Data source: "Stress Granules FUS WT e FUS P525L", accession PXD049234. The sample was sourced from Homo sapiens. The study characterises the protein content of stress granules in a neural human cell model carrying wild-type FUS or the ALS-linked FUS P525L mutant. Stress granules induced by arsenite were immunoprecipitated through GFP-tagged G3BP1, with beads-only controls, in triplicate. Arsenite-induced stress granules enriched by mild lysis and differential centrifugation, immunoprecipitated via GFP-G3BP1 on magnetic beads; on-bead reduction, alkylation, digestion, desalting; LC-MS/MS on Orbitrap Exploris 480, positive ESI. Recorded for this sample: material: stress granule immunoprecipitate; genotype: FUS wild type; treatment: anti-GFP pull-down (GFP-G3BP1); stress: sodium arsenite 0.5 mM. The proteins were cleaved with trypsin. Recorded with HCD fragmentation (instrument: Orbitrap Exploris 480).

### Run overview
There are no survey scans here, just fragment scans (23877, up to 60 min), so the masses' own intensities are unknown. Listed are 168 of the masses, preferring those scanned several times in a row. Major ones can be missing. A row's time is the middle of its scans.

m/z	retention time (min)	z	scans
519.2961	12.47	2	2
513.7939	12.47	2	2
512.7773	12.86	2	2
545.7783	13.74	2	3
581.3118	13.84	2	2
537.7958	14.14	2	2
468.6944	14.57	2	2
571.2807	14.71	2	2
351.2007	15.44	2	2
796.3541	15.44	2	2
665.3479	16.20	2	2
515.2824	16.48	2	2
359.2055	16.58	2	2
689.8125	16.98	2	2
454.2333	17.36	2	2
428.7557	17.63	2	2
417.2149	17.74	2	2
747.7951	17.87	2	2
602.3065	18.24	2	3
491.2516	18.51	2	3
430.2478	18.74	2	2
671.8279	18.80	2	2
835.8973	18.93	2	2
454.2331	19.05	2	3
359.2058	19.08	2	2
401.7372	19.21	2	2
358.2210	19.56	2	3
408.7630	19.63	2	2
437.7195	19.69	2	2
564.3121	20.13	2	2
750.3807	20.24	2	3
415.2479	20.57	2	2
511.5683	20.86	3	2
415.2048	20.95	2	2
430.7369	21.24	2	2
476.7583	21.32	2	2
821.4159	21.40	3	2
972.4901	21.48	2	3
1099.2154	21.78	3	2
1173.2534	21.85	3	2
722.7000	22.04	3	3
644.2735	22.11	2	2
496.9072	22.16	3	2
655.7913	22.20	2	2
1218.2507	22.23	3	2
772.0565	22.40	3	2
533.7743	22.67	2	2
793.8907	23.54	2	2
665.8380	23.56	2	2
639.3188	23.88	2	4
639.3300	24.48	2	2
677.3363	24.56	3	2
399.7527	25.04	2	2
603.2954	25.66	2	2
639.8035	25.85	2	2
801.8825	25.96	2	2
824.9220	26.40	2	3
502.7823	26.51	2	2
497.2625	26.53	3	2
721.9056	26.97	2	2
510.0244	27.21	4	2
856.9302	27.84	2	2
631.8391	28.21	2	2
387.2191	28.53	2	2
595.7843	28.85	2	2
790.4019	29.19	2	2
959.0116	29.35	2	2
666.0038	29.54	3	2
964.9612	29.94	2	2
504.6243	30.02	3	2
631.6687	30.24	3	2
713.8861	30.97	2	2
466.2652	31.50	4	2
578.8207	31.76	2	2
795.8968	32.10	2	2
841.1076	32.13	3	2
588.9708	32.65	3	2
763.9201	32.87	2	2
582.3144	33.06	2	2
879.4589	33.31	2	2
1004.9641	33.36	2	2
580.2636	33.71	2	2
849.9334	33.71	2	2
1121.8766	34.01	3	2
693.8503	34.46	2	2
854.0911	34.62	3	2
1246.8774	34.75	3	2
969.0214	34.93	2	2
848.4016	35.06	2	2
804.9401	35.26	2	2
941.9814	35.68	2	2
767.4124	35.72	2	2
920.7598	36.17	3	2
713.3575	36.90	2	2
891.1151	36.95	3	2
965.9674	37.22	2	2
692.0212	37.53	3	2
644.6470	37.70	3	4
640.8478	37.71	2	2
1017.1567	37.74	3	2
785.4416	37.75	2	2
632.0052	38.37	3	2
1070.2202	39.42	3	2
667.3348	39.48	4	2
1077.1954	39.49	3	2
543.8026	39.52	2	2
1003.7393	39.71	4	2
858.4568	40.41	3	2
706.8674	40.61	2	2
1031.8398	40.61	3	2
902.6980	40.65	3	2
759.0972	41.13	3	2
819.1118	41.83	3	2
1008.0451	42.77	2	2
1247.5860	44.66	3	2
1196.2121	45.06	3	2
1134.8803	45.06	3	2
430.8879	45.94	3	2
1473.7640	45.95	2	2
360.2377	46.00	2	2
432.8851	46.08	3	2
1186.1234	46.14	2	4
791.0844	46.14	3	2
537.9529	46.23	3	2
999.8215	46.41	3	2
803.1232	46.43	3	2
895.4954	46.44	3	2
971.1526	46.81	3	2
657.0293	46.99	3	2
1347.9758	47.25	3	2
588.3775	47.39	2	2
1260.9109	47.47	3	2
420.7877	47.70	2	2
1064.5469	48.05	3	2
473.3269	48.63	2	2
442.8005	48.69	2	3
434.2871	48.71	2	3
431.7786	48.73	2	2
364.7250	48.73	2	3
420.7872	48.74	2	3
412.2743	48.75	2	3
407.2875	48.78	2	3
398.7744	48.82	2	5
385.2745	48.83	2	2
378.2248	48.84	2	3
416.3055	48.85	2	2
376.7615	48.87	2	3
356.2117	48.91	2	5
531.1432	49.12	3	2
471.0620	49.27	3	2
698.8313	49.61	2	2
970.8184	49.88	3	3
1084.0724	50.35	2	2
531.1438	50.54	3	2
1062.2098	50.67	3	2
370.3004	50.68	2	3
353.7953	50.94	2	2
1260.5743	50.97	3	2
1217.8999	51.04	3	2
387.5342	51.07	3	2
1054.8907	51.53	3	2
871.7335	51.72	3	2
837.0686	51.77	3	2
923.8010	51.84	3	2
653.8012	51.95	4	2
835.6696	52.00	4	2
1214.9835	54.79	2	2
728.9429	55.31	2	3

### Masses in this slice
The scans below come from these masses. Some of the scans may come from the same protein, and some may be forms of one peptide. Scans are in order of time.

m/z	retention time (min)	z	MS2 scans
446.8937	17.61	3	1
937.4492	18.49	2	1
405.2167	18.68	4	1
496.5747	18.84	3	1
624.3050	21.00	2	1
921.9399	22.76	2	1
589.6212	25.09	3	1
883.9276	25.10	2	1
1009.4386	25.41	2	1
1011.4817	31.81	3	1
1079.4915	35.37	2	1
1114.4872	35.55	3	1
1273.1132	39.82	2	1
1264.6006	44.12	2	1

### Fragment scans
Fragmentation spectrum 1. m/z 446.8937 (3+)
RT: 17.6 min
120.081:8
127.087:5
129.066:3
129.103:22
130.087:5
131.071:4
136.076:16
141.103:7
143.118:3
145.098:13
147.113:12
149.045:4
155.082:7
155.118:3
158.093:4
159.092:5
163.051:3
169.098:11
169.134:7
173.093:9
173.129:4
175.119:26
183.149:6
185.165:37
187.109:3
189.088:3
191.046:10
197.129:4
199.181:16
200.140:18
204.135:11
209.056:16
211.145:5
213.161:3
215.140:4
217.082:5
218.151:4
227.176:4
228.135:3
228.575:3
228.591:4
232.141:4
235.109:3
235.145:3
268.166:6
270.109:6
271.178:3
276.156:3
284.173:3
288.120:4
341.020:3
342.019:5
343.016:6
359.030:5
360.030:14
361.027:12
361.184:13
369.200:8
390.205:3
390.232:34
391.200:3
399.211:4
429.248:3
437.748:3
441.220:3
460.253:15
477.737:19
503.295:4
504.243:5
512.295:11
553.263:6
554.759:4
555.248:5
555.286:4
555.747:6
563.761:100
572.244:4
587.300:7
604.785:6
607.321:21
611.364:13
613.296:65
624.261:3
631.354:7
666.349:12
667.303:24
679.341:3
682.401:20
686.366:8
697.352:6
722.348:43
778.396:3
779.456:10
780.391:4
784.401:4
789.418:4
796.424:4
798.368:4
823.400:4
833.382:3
Ions assigned: y1 +R 175.119, y2 +G 232.141, y3 +H 369.200, y4 +W 555.286, y6 +NE 798.368, y7^2 +R 477.737, y9^2 +GD 563.761, y10^2 +V 613.296, b2 +LV 213.161, b7 784.401, y1-NH3 158.093, y5-NH3 667.303, y9-H2O^2 554.759, y9-NH3^2 555.248, y10-NH3^2 604.785, a2 185.165, p-NH3^3 441.220, immonium W 159.092, y9-NH3^2 iso1 555.747
Proposed sequence: LVGDRNEWHGR
Reliability: high
Looks chimeric with: ATDFVADR (2+), giving b2 173.093, b3 288.120, y3 361.184, y4 460.253, y5 607.321, y6 722.348, y7 823.400

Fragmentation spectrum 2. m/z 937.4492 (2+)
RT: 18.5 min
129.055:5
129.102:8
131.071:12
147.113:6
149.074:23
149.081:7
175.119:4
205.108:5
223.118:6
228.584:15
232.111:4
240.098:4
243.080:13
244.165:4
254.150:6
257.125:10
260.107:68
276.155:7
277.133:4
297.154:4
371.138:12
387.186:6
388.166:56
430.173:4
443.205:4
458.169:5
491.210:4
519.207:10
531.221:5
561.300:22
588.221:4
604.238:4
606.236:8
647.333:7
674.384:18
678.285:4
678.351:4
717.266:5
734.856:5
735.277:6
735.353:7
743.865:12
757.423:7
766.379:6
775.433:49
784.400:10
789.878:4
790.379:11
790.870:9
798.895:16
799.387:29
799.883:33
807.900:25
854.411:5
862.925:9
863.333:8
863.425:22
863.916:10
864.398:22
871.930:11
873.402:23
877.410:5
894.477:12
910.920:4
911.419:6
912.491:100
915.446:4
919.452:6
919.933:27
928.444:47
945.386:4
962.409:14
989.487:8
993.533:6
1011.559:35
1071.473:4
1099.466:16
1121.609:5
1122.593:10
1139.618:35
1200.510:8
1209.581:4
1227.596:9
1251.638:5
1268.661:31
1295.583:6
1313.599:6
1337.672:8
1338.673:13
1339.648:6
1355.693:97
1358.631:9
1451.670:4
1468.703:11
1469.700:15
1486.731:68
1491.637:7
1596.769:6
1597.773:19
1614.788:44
Ions assigned: y1 +K 147.113, y2 +E 276.155, y4 +RE 561.300, y5 +L 674.384, y6 +T 775.433, y7 +H 912.491, y8 +V 1011.559, y9 +Q 1139.618, y10 +E 1268.661, y11 +S 1355.693, y11^2 678.351, y12 +M 1486.731, y12^2 743.865, y13 +Q 1614.788, y13^2 807.900, y14^2 +Q 871.930, b2 +MQ 260.107, b3 +Q 388.166, b4 +M 519.207, b5 +S 606.236, b6 +E 735.277, b7 +Q 863.333, b8 +V 962.409, b9 +H 1099.466, b10 +T 1200.510, b11 +L 1313.599, b12 +R 1469.700, b12^2 735.353, b14^2 +EE 864.398, y1-H2O 129.102, y3-H2O 387.186, y6-H2O 757.423, y7-H2O 894.477, y9-H2O 1121.609, y9-NH3 1122.593, y10-NH3 1251.638, y11-H2O 1337.672, y11-NH3 1338.673, y13-H2O 1596.769, y13-NH3 1597.773, y13-H2O^2 798.895, y13-NH3^2 799.387, y14-H2O^2 862.925, b2-NH3 243.080, b3-NH3 371.138, b6-H2O 717.266, b8-NH3 945.386, b11-H2O 1295.583, b13-H2O^2 790.870, a2 232.111, a4 491.210, a9 1071.473, p-H2O^2 928.444, QQ internal 257.125, y13-NH3^2 iso1 799.883
Proposed sequence: MQQMSEQVHTLREEK
Reliability: high

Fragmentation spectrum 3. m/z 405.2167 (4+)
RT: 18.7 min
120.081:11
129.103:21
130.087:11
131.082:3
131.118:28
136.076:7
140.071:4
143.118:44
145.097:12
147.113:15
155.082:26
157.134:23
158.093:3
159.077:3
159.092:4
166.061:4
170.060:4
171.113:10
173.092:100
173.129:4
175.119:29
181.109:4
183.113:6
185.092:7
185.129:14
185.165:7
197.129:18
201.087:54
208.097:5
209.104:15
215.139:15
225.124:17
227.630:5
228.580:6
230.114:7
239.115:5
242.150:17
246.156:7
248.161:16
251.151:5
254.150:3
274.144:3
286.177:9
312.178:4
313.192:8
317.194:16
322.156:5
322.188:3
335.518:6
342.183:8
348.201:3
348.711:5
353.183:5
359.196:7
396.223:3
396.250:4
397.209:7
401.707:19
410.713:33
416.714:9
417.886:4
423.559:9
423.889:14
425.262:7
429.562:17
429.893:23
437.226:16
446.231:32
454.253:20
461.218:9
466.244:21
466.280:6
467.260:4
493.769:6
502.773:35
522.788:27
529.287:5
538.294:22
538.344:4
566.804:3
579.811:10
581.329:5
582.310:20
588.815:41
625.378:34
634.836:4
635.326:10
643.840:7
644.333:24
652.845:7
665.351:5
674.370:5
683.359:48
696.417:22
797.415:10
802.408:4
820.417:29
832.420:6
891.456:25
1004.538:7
Ions assigned: y1 +R 175.119, y2 +A 246.156, y3 +A 317.194, y4 +H 454.253, y4^2 227.630, y5 +Q 582.310, y6 +T 683.359, y6^2 342.183, y7 +H 820.417, y7^2 410.713, y7^3 274.144, y8 +A 891.456, y8^2 446.231, y9 +L 1004.538, y9^2 502.773, y9^3 335.518, y10^2 +A 538.294, y10^3 359.196, y11^2 +T 588.815, y12^2 +Q 652.845, b2 +AE 201.087, y1-NH3 158.093, y4-NH3 437.226, y6-H2O 665.351, y7-H2O 802.408, y7-H2O^2 401.707, y9-H2O^2 493.769, y10-H2O^2 529.287, y11-H2O^2 579.811, y12-H2O^2 643.840, y12-NH3^2 644.333, a2 173.092, a3 286.177, AL-CO internal 157.134, AH-CO internal 181.109, AL internal 185.129, AH internal 209.104, QT internal 230.114, HT internal 239.115, LQ internal 242.150, LAH internal 322.188
Proposed sequence: AELQTALAHTQHAAR
Reliability: high

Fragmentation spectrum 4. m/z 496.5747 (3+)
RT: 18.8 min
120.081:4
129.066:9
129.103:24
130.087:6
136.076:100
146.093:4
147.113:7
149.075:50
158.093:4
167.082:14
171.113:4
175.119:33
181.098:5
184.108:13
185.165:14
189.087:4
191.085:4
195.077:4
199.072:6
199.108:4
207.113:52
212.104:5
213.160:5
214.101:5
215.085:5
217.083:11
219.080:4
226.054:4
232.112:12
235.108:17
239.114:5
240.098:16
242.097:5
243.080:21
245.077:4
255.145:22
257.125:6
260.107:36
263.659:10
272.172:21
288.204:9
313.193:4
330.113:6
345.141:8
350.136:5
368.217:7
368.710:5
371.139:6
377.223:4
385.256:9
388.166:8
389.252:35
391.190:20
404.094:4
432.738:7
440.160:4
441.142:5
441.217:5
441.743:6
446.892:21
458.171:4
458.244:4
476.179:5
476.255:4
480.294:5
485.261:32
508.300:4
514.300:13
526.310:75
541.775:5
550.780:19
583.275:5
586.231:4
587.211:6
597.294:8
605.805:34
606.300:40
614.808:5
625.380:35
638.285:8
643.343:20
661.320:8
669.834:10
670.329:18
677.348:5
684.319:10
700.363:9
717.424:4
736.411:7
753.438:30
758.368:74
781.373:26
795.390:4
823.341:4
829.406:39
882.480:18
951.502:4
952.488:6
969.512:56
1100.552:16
Relative to scan 2, this peptide measures about 386.18 Da lighter. Shared peaks include scan 2's b2 and b3. Shifted by that mass: that scan's y4 to 175.119 (y1 here), y5 to 288.204 (y2 here), y6 to 389.252 (y3 here), y7 to 526.310 (y4 here), y8 to 625.380 (y5 here).
Ions assigned: y1 +R 175.119, y2 +L 288.204, y3 +T 389.252, y4 +H 526.310, y4^2 263.659, y5 +V 625.380, y5^2 313.193, y6 +Q 753.438, y6^2 377.223, y7 +E 882.480, y7^2 441.743, y8 +S 969.512, y8^2 485.261, y9 +M 1100.552, y9^2 550.780, y10^2 +Q 614.808, b2 +MQ 260.107, b3 +Q 388.166, y1-NH3 158.093, y4-H2O 508.300, y4-NH3^2 255.145, y6-NH3 736.411, y6-H2O^2 368.217, y6-NH3^2 368.710, y7-H2O^2 432.738, y8-H2O 951.502, y8-NH3 952.488, y8-H2O^2 476.255, y9-H2O^2 541.775, y10-H2O^2 605.805, y10-NH3^2 606.300, y11-H2O^2 669.834, y11-NH3^2 670.329, b2-H2O 242.097, b2-NH3 243.080, b3-NH3 371.139, a2 232.112, SE-CO internal 189.087, MS-CO internal 191.085, SE-H2O internal 199.072, SE internal 217.083, MS internal 219.080, HT internal 239.114, QQ internal 257.125, SEQ internal 345.141, QMSE internal 476.179
Proposed sequence: MQQMSEQVHTLR
Reliability: high
Looks chimeric with: YADEEIPR (2+), giving b2 235.108, y2 272.172, b3 350.136, y3 385.256, y4 514.300, y5 643.343, y6 758.368, y7 829.406

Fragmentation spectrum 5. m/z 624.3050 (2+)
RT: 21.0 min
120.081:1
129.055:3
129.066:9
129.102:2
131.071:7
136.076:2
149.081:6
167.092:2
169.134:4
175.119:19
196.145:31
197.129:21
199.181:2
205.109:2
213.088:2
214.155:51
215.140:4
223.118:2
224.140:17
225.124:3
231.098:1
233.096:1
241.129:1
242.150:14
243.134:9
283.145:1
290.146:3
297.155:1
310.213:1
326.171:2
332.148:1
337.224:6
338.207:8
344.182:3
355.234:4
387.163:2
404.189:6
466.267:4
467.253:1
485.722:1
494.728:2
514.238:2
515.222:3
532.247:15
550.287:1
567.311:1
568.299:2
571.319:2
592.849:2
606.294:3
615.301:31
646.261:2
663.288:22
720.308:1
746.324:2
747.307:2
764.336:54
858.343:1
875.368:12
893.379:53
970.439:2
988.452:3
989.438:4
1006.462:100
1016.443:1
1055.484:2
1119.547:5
Ions assigned: y1 +R 175.119, y2 +D 290.146, y3 +N 404.189, y4 +Q 532.247, y5 +M 663.288, y5^2 332.148, y6 +T 764.336, y7 +E 893.379, y8 +L 1006.462, y9 +I 1119.547, b2 +QI 242.150, b3 +L 355.234, y3-NH3 387.163, y4-H2O 514.238, y4-NH3 515.222, y5-NH3 646.261, y6-H2O 746.324, y6-NH3 747.307, y7-H2O 875.368, y8-H2O 988.452, y8-NH3 989.438, y8-H2O^2 494.728, b2-H2O 224.140, b2-NH3 225.124, b3-H2O 337.224, b3-NH3 338.207, b4-H2O 466.267, b4-NH3 467.253, b5-H2O 567.311, b5-NH3 568.299, b9-H2O 1055.484, a2 214.155, p-H2O^2 615.301, ET-H2O internal 213.088, LE-CO internal 215.140, ET internal 231.098, TM internal 233.096, LE internal 243.134, LET-H2O internal 326.171, LET internal 344.182
Proposed sequence: QILETMQNDR
Reliability: high

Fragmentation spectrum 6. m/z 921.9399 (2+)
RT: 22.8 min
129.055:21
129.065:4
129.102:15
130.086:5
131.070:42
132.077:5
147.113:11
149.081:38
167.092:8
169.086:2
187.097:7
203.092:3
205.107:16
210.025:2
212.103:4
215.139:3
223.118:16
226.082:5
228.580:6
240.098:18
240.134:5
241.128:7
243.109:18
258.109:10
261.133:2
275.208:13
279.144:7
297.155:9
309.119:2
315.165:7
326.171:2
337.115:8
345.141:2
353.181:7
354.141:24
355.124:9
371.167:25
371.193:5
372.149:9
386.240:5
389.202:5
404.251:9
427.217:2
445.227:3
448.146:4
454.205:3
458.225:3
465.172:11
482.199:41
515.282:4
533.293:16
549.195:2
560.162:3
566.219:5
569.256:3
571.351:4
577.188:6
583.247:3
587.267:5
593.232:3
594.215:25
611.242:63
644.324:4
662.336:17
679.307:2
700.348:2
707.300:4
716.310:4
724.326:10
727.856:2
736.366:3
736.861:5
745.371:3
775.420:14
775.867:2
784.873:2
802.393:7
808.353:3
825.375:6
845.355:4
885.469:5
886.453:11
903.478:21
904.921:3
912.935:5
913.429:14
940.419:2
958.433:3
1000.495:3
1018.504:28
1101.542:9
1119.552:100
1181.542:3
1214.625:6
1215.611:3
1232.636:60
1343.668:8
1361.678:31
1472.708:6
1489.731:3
Ions assigned: y1 +K 147.113, y2 +K 275.208, y3 +E 404.251, y4 +E 533.293, y5 +E 662.336, y6 +L 775.420, y7 +Q 903.478, y8 +D 1018.504, y9 +T 1119.552, y10 +I 1232.636, y11 +E 1361.678, y12 +Q 1489.731, y12^2 745.371, y13^2 +N 802.393, b2 +(pyro)-QQ 240.098, b3 +N 354.141, b4 +Q 482.199, b5 +E 611.242, b6 +I 724.326, b7 +T 825.375, b10 +DQL 1181.542, y1-H2O 129.102, y1-NH3 130.086, y3-H2O 386.240, y4-H2O 515.282, y5-H2O 644.324, y7-H2O 885.469, y7-NH3 886.453, y8-H2O 1000.495, y9-H2O 1101.542, y10-H2O 1214.625, y10-NH3 1215.611, y11-H2O 1343.668, y12-NH3 1472.708, y12-H2O^2 736.366, y12-NH3^2 736.861, b3-NH3 337.115, b4-NH3 465.172, b5-H2O 593.232, b5-NH3 594.215, b6-NH3 707.300, b7-NH3 808.353, a2 212.103, a4 454.205, a5 583.247, p-H2O^2 912.935, p-NH3^2 913.429, IT internal 215.139, QN internal 243.109, QE internal 258.109, TDQ internal 345.141, QEI-H2O internal 353.181, QNQ internal 371.167, QEI internal 371.193, NQE internal 372.149, ITDQ internal 458.225
Proposed sequence: (pyro)-QQNQEITDQLEEEKK
Reliability: high

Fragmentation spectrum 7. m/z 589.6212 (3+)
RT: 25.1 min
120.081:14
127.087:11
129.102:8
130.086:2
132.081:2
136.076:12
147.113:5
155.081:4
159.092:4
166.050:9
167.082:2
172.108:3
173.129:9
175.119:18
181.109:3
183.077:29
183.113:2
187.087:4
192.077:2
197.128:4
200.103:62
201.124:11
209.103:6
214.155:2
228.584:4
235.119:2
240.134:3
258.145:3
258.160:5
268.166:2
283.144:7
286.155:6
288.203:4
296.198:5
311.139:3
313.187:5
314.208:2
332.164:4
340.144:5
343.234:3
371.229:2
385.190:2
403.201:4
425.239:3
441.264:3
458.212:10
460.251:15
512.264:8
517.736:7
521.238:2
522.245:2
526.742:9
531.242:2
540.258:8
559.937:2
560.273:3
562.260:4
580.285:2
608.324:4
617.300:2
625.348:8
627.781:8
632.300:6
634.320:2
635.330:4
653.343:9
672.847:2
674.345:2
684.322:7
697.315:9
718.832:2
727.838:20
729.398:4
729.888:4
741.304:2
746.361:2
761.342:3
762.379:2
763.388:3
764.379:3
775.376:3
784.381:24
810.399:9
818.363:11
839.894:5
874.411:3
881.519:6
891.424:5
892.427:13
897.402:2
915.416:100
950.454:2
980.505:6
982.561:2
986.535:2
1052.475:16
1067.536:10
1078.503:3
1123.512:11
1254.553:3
Ions assigned: y1 +R 175.119, y4 +GLD 460.251, y6 +GD 632.300, y7 +E 761.342, y8 +G 818.363, y9 +P 915.416, y9^2 458.212, y10 +H 1052.475, y10^2 526.742, y11 +A 1123.512, y11^2 562.260, y12 +M 1254.553, y12^2 627.781, y13^2 +L 684.322, y14^2 +S 727.838, y15^2 +L 784.381, b2 +AQ 200.103, b3 +L 313.187, y9-H2O 897.402, y10-H2O^2 517.736, y14-H2O^2 718.832, y15-H2O^2 775.376, y16-NH3^2 839.894, b2-NH3 183.077, a2 172.108, PG-CO internal 127.087, PG internal 155.081, LS-CO internal 173.129, AH-CO internal 181.109, LS-H2O internal 183.113, LS internal 201.124, AH internal 209.103, HP internal 235.119, LSL-H2O internal 296.198, LSL internal 314.208, SLM internal 332.164, MAH internal 340.144, SLMA internal 403.201
Proposed sequence: AQLSLMAHPGEGDGLDR
Reliability: high

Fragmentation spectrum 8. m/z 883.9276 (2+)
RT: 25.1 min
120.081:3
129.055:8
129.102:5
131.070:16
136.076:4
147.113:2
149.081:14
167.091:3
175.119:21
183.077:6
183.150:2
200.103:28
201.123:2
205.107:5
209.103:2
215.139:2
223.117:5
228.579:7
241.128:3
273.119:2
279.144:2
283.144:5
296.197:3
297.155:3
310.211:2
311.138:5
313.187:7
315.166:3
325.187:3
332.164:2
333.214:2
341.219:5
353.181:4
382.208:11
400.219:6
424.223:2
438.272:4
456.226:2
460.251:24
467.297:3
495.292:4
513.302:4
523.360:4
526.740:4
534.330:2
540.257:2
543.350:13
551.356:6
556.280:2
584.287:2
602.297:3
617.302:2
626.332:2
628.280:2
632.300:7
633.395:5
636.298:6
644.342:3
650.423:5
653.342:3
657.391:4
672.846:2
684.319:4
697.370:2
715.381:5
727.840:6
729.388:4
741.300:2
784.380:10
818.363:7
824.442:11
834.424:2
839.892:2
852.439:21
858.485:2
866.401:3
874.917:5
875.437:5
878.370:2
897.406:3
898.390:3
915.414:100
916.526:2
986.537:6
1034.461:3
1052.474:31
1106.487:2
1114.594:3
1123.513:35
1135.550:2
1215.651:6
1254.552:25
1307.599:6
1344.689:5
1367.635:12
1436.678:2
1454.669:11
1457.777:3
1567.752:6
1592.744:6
Same neutral mass as scan 7, in a different charge state and at about the same time. Shared peaks include that scan's y9, y10, y10^2, y11, y12, y13^2, y14^2 and y15^2.
Ions assigned: y1 +R 175.119, y4 +GLD 460.251, y6 +GD 632.300, y8 +GE 818.363, y9 +P 915.414, y10 +H 1052.474, y10^2 526.740, y11 +A 1123.513, y12 +M 1254.552, y13 +L 1367.635, y13^2 684.319, y14 +S 1454.669, y14^2 727.840, y15 +L 1567.752, y15^2 784.380, b2 +AQ 200.103, b3 +L 313.187, b4 +S 400.219, b5 +L 513.302, b6 +M 644.342, b7 +A 715.381, b8 +H 852.439, b11 +PGE 1135.550, b13 +GD 1307.599, b16 +GLD 1592.744, y2-NH3 273.119, y9-H2O 897.406, y9-NH3 898.390, y10-H2O 1034.461, y11-NH3 1106.487, y16-NH3^2 839.892, b2-NH3 183.077, b4-H2O 382.208, b5-H2O 495.292, b6-H2O 626.332, b7-H2O 697.370, b8-H2O 834.424, a8 824.442, p-H2O^2 874.917, LS internal 201.123, AH internal 209.103, SLM internal 332.164
Proposed sequence: AQLSLMAHPGEGDGLDR
Reliability: high

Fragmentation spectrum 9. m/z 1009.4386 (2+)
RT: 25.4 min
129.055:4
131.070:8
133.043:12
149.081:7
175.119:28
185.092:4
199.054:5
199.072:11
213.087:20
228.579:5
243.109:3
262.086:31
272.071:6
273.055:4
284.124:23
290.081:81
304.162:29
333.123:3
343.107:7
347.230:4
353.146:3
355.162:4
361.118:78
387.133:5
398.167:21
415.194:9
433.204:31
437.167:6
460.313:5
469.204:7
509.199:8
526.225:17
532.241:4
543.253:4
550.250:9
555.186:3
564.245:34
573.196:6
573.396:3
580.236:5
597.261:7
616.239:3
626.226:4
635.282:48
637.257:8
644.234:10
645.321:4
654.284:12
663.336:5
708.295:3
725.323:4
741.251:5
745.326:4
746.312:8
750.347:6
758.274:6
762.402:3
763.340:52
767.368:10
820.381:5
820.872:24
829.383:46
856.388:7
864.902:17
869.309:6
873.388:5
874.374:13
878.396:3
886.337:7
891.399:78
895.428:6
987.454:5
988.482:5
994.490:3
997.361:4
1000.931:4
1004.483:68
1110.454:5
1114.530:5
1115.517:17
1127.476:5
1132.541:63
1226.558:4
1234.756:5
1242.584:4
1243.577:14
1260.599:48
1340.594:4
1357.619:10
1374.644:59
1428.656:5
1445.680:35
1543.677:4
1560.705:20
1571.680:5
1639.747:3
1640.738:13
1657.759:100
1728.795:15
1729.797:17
Ions assigned: y1 +R 175.119, y2 +E 304.162, y3 +E 433.204, y4 +M 564.245, y5 +A 635.282, y6 +Q 763.340, y7 +Q 891.399, y8 +L 1004.483, y9 +Q 1132.541, y10 +Q 1260.599, y11 +N 1374.644, y12 +A 1445.680, y13 +D 1560.705, y14 +P 1657.759, y14^2 829.383, y15 +A 1728.795, y15^2 864.902, b2 +C(cam)E 290.081, b3 +A 361.118, b5 +PD 573.196, b6 +A 644.234, b7 +N 758.274, b8 +Q 886.337, b10 +QL 1127.476, y3-H2O 415.194, y6-H2O 745.326, y6-NH3 746.312, y7-H2O 873.388, y7-NH3 874.374, y8-NH3 987.454, y9-H2O 1114.530, y9-NH3 1115.517, y10-H2O 1242.584, y10-NH3 1243.577, y11-NH3 1357.619, y12-NH3 1428.656, y13-NH3 1543.677, y14-H2O 1639.747, y14-NH3 1640.738, y14-H2O^2 820.381, y14-NH3^2 820.872, y15-NH3^2 856.388, b2-H2O 272.071, b3-H2O 343.107, b5-H2O 555.186, b6-H2O 626.226, b7-NH3 741.251, b8-NH3 869.309, b9-NH3 997.361, b10-NH3 1110.454, a1 133.043, a2 262.086, a3 333.123, a6 616.239, p-NH3^2 1000.931, PD-CO internal 185.092, PD internal 213.087, NQ internal 243.109, APD internal 284.124, APDA internal 355.162, PDAN internal 398.167, PDANQ internal 526.225, PDANQQ internal 654.284, y15 iso1 1729.797
Proposed sequence: C(cam)EAPDANQQLQQAMEER
Reliability: high

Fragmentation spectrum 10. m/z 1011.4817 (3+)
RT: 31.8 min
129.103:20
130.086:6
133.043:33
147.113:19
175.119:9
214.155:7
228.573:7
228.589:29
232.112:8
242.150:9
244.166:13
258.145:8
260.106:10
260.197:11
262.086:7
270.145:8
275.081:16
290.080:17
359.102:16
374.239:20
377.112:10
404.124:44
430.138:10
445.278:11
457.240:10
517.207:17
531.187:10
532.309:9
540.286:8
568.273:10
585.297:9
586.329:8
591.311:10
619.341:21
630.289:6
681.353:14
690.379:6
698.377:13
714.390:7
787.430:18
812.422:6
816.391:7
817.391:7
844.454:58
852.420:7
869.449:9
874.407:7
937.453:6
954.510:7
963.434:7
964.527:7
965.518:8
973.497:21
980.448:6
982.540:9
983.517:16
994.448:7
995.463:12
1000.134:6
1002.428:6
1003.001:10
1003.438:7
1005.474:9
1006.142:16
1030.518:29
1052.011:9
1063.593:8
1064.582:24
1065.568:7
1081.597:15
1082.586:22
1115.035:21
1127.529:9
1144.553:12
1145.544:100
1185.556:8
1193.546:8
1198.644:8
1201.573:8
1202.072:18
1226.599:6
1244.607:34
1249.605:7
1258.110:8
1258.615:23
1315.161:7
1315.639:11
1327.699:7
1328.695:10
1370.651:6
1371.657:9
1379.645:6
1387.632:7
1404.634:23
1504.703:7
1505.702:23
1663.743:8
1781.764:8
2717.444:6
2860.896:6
Ions assigned: y1 +K 147.113, y2 +L 260.197, y3 +N 374.239, y4 +A 445.278, y5 +S 532.309, y6 +S 619.341, y7 +A 690.379, y8 +P 787.430, y9 +G 844.454, y10 +E 973.497, y11 +G 1030.518, y12 +N 1144.553, y15 +TC(cam)V 1504.703, b2 +QL 242.150, b4 +SQ 457.240, b5 +Q 585.297, b6 +L 698.377, b7 +N 812.422, b8 +G 869.449, b9 +L 982.540, b10 +V 1081.597, y1-H2O 129.103, y1-NH3 130.086, y5-NH3^2 258.145, y12-NH3 1127.529, y13-NH3 1226.599, y27-NH3^2 1387.632, b5-NH3 568.273, b6-NH3 681.353, b8-NH3 852.420, b9-H2O 964.527, b10-H2O 1063.593, b10-NH3 1064.582, a2 214.155, p-H2O^3 1005.474, C(cam)ES-H2O internal 359.102, C(cam)ES internal 377.112, immonium C(cam) 133.043
Proposed sequence: QLSQQLNGLVC(cam)ESATC(cam)VNGEGPASSANLK
Reliability: high

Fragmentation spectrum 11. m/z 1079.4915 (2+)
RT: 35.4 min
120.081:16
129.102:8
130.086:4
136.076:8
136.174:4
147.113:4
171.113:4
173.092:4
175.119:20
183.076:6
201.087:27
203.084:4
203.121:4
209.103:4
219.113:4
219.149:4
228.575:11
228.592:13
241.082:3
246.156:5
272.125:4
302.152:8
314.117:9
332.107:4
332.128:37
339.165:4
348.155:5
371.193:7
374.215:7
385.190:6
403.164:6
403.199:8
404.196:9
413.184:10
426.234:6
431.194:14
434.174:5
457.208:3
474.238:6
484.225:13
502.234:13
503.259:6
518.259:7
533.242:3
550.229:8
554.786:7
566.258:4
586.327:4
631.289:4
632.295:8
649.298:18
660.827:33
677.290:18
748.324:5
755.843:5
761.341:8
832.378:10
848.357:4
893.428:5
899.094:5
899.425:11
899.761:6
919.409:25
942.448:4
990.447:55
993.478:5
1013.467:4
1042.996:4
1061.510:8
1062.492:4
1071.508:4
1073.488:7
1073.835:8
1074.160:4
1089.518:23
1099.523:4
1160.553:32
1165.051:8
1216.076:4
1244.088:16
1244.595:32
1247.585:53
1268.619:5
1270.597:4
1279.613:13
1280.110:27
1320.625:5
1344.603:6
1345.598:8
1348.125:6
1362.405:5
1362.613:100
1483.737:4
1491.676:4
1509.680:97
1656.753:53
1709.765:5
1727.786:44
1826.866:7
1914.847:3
Ions assigned: y1 +R 175.119, y2 +A 246.156, y3 +Q 374.215, y4 +E 503.259, y5 +E 632.295, y6 +E 761.341, y7 +A 832.378, y8 +S 919.409, y9 +A 990.447, y10 +V 1089.518, y11 +A 1160.553, y12 +S 1247.585, y13 +N(deam) 1362.613, y14 +F 1509.680, y15 +F 1656.753, y16 +A 1727.786, y17 +V 1826.866, b2 +EA 201.087, b3 +M 332.128, b4 +V 431.194, b5 +A 502.234, b6 +F 649.298, y10-H2O 1071.508, y13-H2O 1344.603, y13-NH3 1345.598, y14-H2O 1491.676, y16-H2O 1709.765, b2-H2O 183.076, b3-H2O 314.117, b4-H2O 413.184, b5-H2O 484.225, b6-H2O 631.289, a2 173.092, a4 403.199, a5 474.238, VA internal 171.113, AM internal 203.084, AF internal 219.113, AMV internal 302.152, immonium F 120.081
Proposed sequence: EAMVAFFN(deam)SAVASAEEEQAR
Reliability: high

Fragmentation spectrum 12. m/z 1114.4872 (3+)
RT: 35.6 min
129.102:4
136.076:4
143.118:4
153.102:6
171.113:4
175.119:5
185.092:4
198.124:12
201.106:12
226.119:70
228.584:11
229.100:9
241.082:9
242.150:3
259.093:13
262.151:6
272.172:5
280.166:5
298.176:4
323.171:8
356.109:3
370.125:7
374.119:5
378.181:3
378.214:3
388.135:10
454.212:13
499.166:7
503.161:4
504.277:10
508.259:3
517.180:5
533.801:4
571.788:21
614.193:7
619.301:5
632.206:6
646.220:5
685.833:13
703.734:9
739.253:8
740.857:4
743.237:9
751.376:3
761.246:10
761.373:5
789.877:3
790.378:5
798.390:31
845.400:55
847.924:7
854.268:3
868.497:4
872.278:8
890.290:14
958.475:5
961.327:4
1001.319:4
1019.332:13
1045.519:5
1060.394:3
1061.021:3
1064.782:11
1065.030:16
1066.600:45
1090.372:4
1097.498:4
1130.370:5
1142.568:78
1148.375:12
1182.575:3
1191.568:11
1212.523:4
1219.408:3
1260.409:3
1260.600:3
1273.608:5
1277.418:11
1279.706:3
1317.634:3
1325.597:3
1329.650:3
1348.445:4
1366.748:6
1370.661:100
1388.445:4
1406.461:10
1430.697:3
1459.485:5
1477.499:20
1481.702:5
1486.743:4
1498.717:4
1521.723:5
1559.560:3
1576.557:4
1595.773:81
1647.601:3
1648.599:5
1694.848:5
Ions assigned: y1 +R 175.119, y2 +S 262.151, y4 +LE 504.277, y5 +D 619.301, y7 +PE 845.400, y8 +I 958.475, y9 +S 1045.519, y10 +P 1142.568, y10^2 571.788, y11 +M 1273.608, y12 +P 1370.661, y12^2 685.833, y13 +Q 1498.717, y14 +P 1595.773, y14^2 798.390, y15 +V 1694.848, y15^2 847.924, b2 +EE 259.093, b3 +E 388.135, b4 +D 503.161, b5 +E 632.206, b6 +E 761.246, b7 +E 890.290, b8 +E 1019.332, b9 +E 1148.375, b10 +E 1277.418, b11 +E 1406.461, b12 +A 1477.499, b13 +V 1576.557, b14 +A 1647.601, y13-NH3 1481.702, y13-H2O^2 740.857, y14-NH3^2 789.877, b2-H2O 241.082, b3-H2O 370.125, b5-H2O 614.193, b6-H2O 743.237, b7-H2O 872.278, b8-H2O 1001.319, b9-H2O 1130.370, b11-H2O 1388.445, b12-H2O 1459.485, AV-CO internal 143.118, AV internal 171.113, PS internal 185.092, PQ-CO internal 198.124, PM-CO internal 201.106, PQ internal 226.119, PM internal 229.100, AVA internal 242.150, PSI-H2O internal 280.166, PSI internal 298.176, PQP internal 323.171, EED-H2O internal 356.109, EED internal 374.119, PQPM internal 454.212, EEEE internal 517.180, y14-NH3^2 iso1 790.378, b14 iso1 1648.599
Proposed sequence: EEEDEEEEEEEAVAVPQPMPSIPEDLESR
Reliability: high

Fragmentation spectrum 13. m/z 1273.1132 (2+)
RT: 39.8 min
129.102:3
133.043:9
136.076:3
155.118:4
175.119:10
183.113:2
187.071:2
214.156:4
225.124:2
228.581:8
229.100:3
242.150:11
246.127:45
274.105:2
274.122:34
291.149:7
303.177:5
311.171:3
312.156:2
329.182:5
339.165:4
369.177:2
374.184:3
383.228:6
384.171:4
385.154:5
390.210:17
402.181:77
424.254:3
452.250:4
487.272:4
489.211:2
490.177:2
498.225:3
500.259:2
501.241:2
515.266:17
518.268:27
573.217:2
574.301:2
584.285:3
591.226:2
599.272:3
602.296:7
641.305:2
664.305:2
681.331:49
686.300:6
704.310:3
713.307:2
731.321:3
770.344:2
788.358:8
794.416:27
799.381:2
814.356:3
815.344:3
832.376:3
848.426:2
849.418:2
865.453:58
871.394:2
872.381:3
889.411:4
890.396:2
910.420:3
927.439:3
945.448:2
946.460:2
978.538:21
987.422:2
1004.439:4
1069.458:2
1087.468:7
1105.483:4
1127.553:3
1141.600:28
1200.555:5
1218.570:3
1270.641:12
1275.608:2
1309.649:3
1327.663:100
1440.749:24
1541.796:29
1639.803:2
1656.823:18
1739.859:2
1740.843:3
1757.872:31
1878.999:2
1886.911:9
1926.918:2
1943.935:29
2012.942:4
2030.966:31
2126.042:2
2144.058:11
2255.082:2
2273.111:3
Ions assigned: y1 +R 175.119, y2 +Q 303.177, y3 +S 390.210, y4 +Q 518.268, y5 +Y 681.331, y6 +L 794.416, y7 +A 865.453, y8 +I 978.538, y9 +Y 1141.600, y10 +E 1270.641, y11 +G 1327.663, y12 +I 1440.749, y13 +T 1541.796, y14 +D 1656.823, y15 +T 1757.872, y16 +E 1886.911, y17 +G 1943.935, y18 +S 2030.966, y19 +L 2144.058, b2 +C(cam)I 274.122, b3 +Q 402.181, b4 +L 515.266, b5 +S 602.296, b7 +GE 788.358, b8 +T 889.411, b9 +D 1004.439, b10 +T 1105.483, b11 +I 1218.570, y4-H2O 500.259, y4-NH3 501.241, y5-NH3 664.305, y7-NH3 848.426, y11-H2O 1309.649, y14-NH3 1639.803, y15-H2O 1739.859, y15-NH3 1740.843, y17-NH3 1926.918, y18-H2O 2012.942, y19-H2O 2126.042, y20-NH3 2255.082, y20-H2O^2 1127.553, b3-H2O 384.171, b3-NH3 385.154, b5-H2O 584.285, b6-H2O 641.305, b7-H2O 770.344, b8-H2O 871.394, b8-NH3 872.381, b10-H2O 1087.468, b11-H2O 1200.555, a1 133.043, a2 246.127, a3 374.184, a4 487.272, a5 574.301, GE internal 187.071, IQ-CO internal 214.156, IQ internal 242.150, SGE internal 274.105, QLS-H2O internal 311.171, QLS internal 329.182, immonium Y 136.076
Proposed sequence: C(cam)IQLSGETDTIGEYIALYQSQR
Reliability: high

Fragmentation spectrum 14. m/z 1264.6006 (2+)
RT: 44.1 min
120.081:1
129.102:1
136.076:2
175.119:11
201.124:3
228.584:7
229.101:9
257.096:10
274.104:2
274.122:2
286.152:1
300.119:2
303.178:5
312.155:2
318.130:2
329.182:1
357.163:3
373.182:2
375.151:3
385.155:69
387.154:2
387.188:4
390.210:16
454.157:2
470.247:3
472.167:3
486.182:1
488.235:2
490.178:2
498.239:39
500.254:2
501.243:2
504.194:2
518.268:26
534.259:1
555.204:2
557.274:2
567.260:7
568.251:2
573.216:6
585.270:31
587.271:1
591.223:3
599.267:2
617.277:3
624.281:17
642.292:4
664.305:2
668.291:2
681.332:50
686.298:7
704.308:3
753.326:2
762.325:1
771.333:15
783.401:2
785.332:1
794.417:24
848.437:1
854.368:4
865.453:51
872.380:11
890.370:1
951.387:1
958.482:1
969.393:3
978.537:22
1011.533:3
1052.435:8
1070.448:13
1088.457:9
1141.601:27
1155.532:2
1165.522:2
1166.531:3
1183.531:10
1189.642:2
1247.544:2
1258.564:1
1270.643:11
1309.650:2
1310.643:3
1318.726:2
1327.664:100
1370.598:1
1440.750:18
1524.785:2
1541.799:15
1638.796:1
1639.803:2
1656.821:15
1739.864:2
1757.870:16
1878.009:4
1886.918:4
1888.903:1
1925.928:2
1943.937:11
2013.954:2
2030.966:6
Against scan 13, this peptide measures about 17.03 Da lighter. The peaks in common include that scan's y11, y12, y13, y14, y15, y16, y17 and y18. Moved by the same mass: scan 13's b2 to 257.096, b3 to 385.155, b4 to 498.239, b5 to 585.270, b7 to 771.333.
Ions assigned: y1 +R 175.119, y2 +Q 303.178, y3 +S 390.210, y4 +Q 518.268, y5 +Y 681.332, y6 +L 794.417, y7 +A 865.453, y8 +I 978.537, y9 +Y 1141.601, y10 +E 1270.643, y11 +G 1327.664, y12 +I 1440.750, y13 +T 1541.799, y14 +D 1656.821, y15 +T 1757.870, y16 +E 1886.918, y17 +G 1943.937, y18 +S 2030.966, b2 +C(pyrocam)I 257.096, b3 +Q 385.155, b4 +L 498.239, b5 +S 585.270, b6 +G 642.292, b7 +E 771.333, b8 +T 872.380, b10 +DT 1088.457, b12 +IG 1258.564, y2-NH3 286.152, y3-NH3 373.182, y4-H2O 500.254, y4-NH3 501.243, y5-NH3 664.305, y11-H2O 1309.650, y11-NH3 1310.643, y14-NH3 1639.803, y15-H2O 1739.864, y17-H2O 1925.928, y18-NH3 2013.954, b5-H2O 567.260, b6-H2O 624.281, b7-H2O 753.326, b8-H2O 854.368, b9-H2O 969.393, b10-H2O 1070.448, b11-H2O 1183.531, a2 229.101, a3 357.163, a4 470.247, a5 557.274, LS internal 201.124, SGE internal 274.104, TDT-H2O internal 300.119, TDT internal 318.130, QLS internal 329.182, SGET internal 375.151, LSGE internal 387.188, immonium Y 136.076
Proposed sequence: C(pyrocam)IQLSGETDTIGEYIALYQSQR
Reliability: medium

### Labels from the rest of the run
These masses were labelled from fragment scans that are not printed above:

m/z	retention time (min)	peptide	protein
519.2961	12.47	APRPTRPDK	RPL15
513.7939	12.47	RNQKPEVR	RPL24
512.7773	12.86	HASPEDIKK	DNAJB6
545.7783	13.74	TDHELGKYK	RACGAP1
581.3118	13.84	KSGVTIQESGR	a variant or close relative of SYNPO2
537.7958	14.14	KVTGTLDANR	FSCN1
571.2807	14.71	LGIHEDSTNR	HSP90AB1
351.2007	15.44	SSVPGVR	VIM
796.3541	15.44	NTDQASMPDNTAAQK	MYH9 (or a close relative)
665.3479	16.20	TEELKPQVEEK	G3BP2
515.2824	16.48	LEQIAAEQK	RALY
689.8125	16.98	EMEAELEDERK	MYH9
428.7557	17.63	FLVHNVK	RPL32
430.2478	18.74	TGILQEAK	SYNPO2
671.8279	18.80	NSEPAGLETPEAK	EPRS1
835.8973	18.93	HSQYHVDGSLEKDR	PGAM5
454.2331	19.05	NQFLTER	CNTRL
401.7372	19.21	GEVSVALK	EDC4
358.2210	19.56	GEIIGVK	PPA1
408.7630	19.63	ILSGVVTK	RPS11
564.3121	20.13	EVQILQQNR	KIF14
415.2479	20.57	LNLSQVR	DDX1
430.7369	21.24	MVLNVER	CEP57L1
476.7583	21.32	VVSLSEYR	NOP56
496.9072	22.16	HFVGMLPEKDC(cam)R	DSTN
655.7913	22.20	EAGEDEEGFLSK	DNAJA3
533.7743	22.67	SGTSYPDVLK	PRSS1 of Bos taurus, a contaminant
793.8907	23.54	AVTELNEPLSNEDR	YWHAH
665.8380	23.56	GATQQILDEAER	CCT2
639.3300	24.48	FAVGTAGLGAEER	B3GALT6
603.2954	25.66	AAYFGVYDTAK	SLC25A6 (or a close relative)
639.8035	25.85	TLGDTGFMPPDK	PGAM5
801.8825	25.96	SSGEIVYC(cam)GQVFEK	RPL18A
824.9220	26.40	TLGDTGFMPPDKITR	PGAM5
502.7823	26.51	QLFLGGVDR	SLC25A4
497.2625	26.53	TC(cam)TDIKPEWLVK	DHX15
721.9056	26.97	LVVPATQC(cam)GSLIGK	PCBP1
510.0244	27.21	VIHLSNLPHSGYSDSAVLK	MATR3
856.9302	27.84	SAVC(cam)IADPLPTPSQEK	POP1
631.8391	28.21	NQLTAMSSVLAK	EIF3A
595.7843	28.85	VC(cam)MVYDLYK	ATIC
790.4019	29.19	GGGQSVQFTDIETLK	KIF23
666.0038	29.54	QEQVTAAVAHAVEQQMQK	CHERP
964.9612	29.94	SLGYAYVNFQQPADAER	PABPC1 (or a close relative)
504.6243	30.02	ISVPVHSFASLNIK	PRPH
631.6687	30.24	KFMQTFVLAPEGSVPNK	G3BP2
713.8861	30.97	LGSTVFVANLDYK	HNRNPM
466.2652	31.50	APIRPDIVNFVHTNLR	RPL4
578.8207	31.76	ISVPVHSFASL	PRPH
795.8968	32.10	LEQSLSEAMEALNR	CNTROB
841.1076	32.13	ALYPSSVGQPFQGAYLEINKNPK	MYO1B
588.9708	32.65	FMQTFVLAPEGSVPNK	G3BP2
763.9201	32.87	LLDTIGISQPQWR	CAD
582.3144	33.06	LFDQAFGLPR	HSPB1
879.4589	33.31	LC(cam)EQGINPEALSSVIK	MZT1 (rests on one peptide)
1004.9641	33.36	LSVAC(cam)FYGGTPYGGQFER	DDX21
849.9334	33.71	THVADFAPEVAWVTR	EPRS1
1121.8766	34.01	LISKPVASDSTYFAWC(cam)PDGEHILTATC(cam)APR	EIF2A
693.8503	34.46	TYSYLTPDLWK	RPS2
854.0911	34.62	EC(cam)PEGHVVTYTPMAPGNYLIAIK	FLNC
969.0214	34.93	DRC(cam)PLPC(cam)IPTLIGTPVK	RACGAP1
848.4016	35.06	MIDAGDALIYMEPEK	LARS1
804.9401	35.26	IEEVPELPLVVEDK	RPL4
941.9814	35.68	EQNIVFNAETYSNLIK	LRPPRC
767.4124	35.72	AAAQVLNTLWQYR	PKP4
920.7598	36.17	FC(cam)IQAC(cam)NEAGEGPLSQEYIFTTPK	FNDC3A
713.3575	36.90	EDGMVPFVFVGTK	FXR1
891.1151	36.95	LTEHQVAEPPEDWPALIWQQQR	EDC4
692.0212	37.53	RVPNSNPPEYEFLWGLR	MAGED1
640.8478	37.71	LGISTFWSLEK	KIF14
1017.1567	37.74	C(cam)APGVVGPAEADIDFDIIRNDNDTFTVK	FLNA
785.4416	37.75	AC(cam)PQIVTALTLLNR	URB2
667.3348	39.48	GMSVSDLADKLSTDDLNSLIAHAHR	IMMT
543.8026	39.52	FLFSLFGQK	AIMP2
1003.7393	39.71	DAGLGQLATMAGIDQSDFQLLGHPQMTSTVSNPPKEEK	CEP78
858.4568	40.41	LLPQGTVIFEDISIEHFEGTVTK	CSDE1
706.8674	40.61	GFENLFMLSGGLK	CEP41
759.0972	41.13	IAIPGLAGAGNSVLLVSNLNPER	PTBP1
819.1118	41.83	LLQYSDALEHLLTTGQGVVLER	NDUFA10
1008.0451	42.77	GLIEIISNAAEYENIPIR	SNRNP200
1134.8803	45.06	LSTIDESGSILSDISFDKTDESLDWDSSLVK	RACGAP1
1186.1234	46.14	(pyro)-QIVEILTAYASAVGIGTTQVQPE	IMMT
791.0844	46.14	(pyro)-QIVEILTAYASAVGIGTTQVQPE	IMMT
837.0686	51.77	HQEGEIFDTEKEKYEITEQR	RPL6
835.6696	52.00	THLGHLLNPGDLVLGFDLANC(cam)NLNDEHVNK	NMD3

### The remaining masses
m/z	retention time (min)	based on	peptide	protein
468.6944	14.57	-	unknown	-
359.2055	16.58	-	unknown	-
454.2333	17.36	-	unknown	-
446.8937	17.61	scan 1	LVGDRNEWHGR	GOLGA2
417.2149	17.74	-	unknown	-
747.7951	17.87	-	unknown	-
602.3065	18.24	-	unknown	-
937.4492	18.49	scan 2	MQQMSEQVHTLREEK	GOLGA2
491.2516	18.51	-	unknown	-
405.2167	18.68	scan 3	AELQTALAHTQHAAR	GOLGA2
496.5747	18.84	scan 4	MQQMSEQVHTLR	GOLGA2
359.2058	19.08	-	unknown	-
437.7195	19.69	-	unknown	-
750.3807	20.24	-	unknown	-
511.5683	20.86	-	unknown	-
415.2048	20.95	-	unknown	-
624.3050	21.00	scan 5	QILETMQNDR	GOLGA2
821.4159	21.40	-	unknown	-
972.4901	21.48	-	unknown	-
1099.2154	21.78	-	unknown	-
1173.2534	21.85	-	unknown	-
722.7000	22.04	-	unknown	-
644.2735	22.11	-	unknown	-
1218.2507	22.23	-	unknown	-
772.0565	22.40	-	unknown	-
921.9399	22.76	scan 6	(pyro)-QQNQEITDQLEEEKK	GOLGA2
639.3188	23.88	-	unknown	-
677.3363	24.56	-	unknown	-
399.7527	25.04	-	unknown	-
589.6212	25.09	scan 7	AQLSLMAHPGEGDGLDR	GOLGA2
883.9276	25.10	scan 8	AQLSLMAHPGEGDGLDR	GOLGA2
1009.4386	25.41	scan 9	C(cam)EAPDANQQLQQAMEER	GOLGA2
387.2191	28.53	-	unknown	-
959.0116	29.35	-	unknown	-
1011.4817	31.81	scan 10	QLSQQLNGLVC(cam)ESATC(cam)VNGEGPASSANLK	GOLGA2
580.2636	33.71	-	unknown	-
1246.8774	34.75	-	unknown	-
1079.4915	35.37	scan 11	EAMVAFFN(deam)SAVASAEEEQAR	GOLGA2
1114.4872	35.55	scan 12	EEEDEEEEEEEAVAVPQPMPSIPEDLESR	GOLGA2
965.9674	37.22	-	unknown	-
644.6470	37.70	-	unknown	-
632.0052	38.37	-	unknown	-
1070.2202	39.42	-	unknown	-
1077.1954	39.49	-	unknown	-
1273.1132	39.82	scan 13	C(cam)IQLSGETDTIGEYIALYQSQR	GOLGA2
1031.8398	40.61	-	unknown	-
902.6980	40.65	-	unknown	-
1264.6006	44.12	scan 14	C(pyrocam)IQLSGETDTIGEYIALYQSQR (uncertain)	GOLGA2, if the peptide is right
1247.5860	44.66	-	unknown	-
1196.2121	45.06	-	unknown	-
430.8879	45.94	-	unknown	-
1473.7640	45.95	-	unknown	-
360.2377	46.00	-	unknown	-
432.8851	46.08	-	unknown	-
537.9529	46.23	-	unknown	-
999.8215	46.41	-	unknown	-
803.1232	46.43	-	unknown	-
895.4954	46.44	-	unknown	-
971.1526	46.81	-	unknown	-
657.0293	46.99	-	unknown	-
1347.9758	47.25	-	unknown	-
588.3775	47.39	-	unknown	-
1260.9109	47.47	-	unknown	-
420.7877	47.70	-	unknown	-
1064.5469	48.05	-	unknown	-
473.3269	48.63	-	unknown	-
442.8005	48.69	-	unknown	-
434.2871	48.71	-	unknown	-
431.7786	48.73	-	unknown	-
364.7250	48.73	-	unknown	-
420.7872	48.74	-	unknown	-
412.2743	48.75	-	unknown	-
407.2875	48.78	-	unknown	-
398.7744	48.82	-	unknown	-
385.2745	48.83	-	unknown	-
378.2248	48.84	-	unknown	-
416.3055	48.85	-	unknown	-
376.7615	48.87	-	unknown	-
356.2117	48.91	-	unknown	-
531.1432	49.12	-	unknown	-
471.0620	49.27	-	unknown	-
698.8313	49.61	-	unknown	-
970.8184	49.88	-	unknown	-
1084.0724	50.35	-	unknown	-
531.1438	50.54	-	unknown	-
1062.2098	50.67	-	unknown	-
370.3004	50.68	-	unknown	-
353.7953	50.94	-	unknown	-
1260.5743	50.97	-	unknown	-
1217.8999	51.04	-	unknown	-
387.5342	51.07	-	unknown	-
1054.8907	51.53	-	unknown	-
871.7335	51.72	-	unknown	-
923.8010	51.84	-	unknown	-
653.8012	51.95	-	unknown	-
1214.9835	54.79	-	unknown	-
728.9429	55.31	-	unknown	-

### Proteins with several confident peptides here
- Scans 1, 2, 3, 4, 5, 6, 7, 8, 9, 10, 11, 12 and 13: 12 peptides of Golgin subfamily A member 2 (GOLGA2, Q08379). These scans cover residues 129-157, 189-203, 231-245, 356-372, 411-425, 523-532, 687-703, 705-753, 833-854 and 892-902 of its 1002 residues. Scan 14 may belong here too.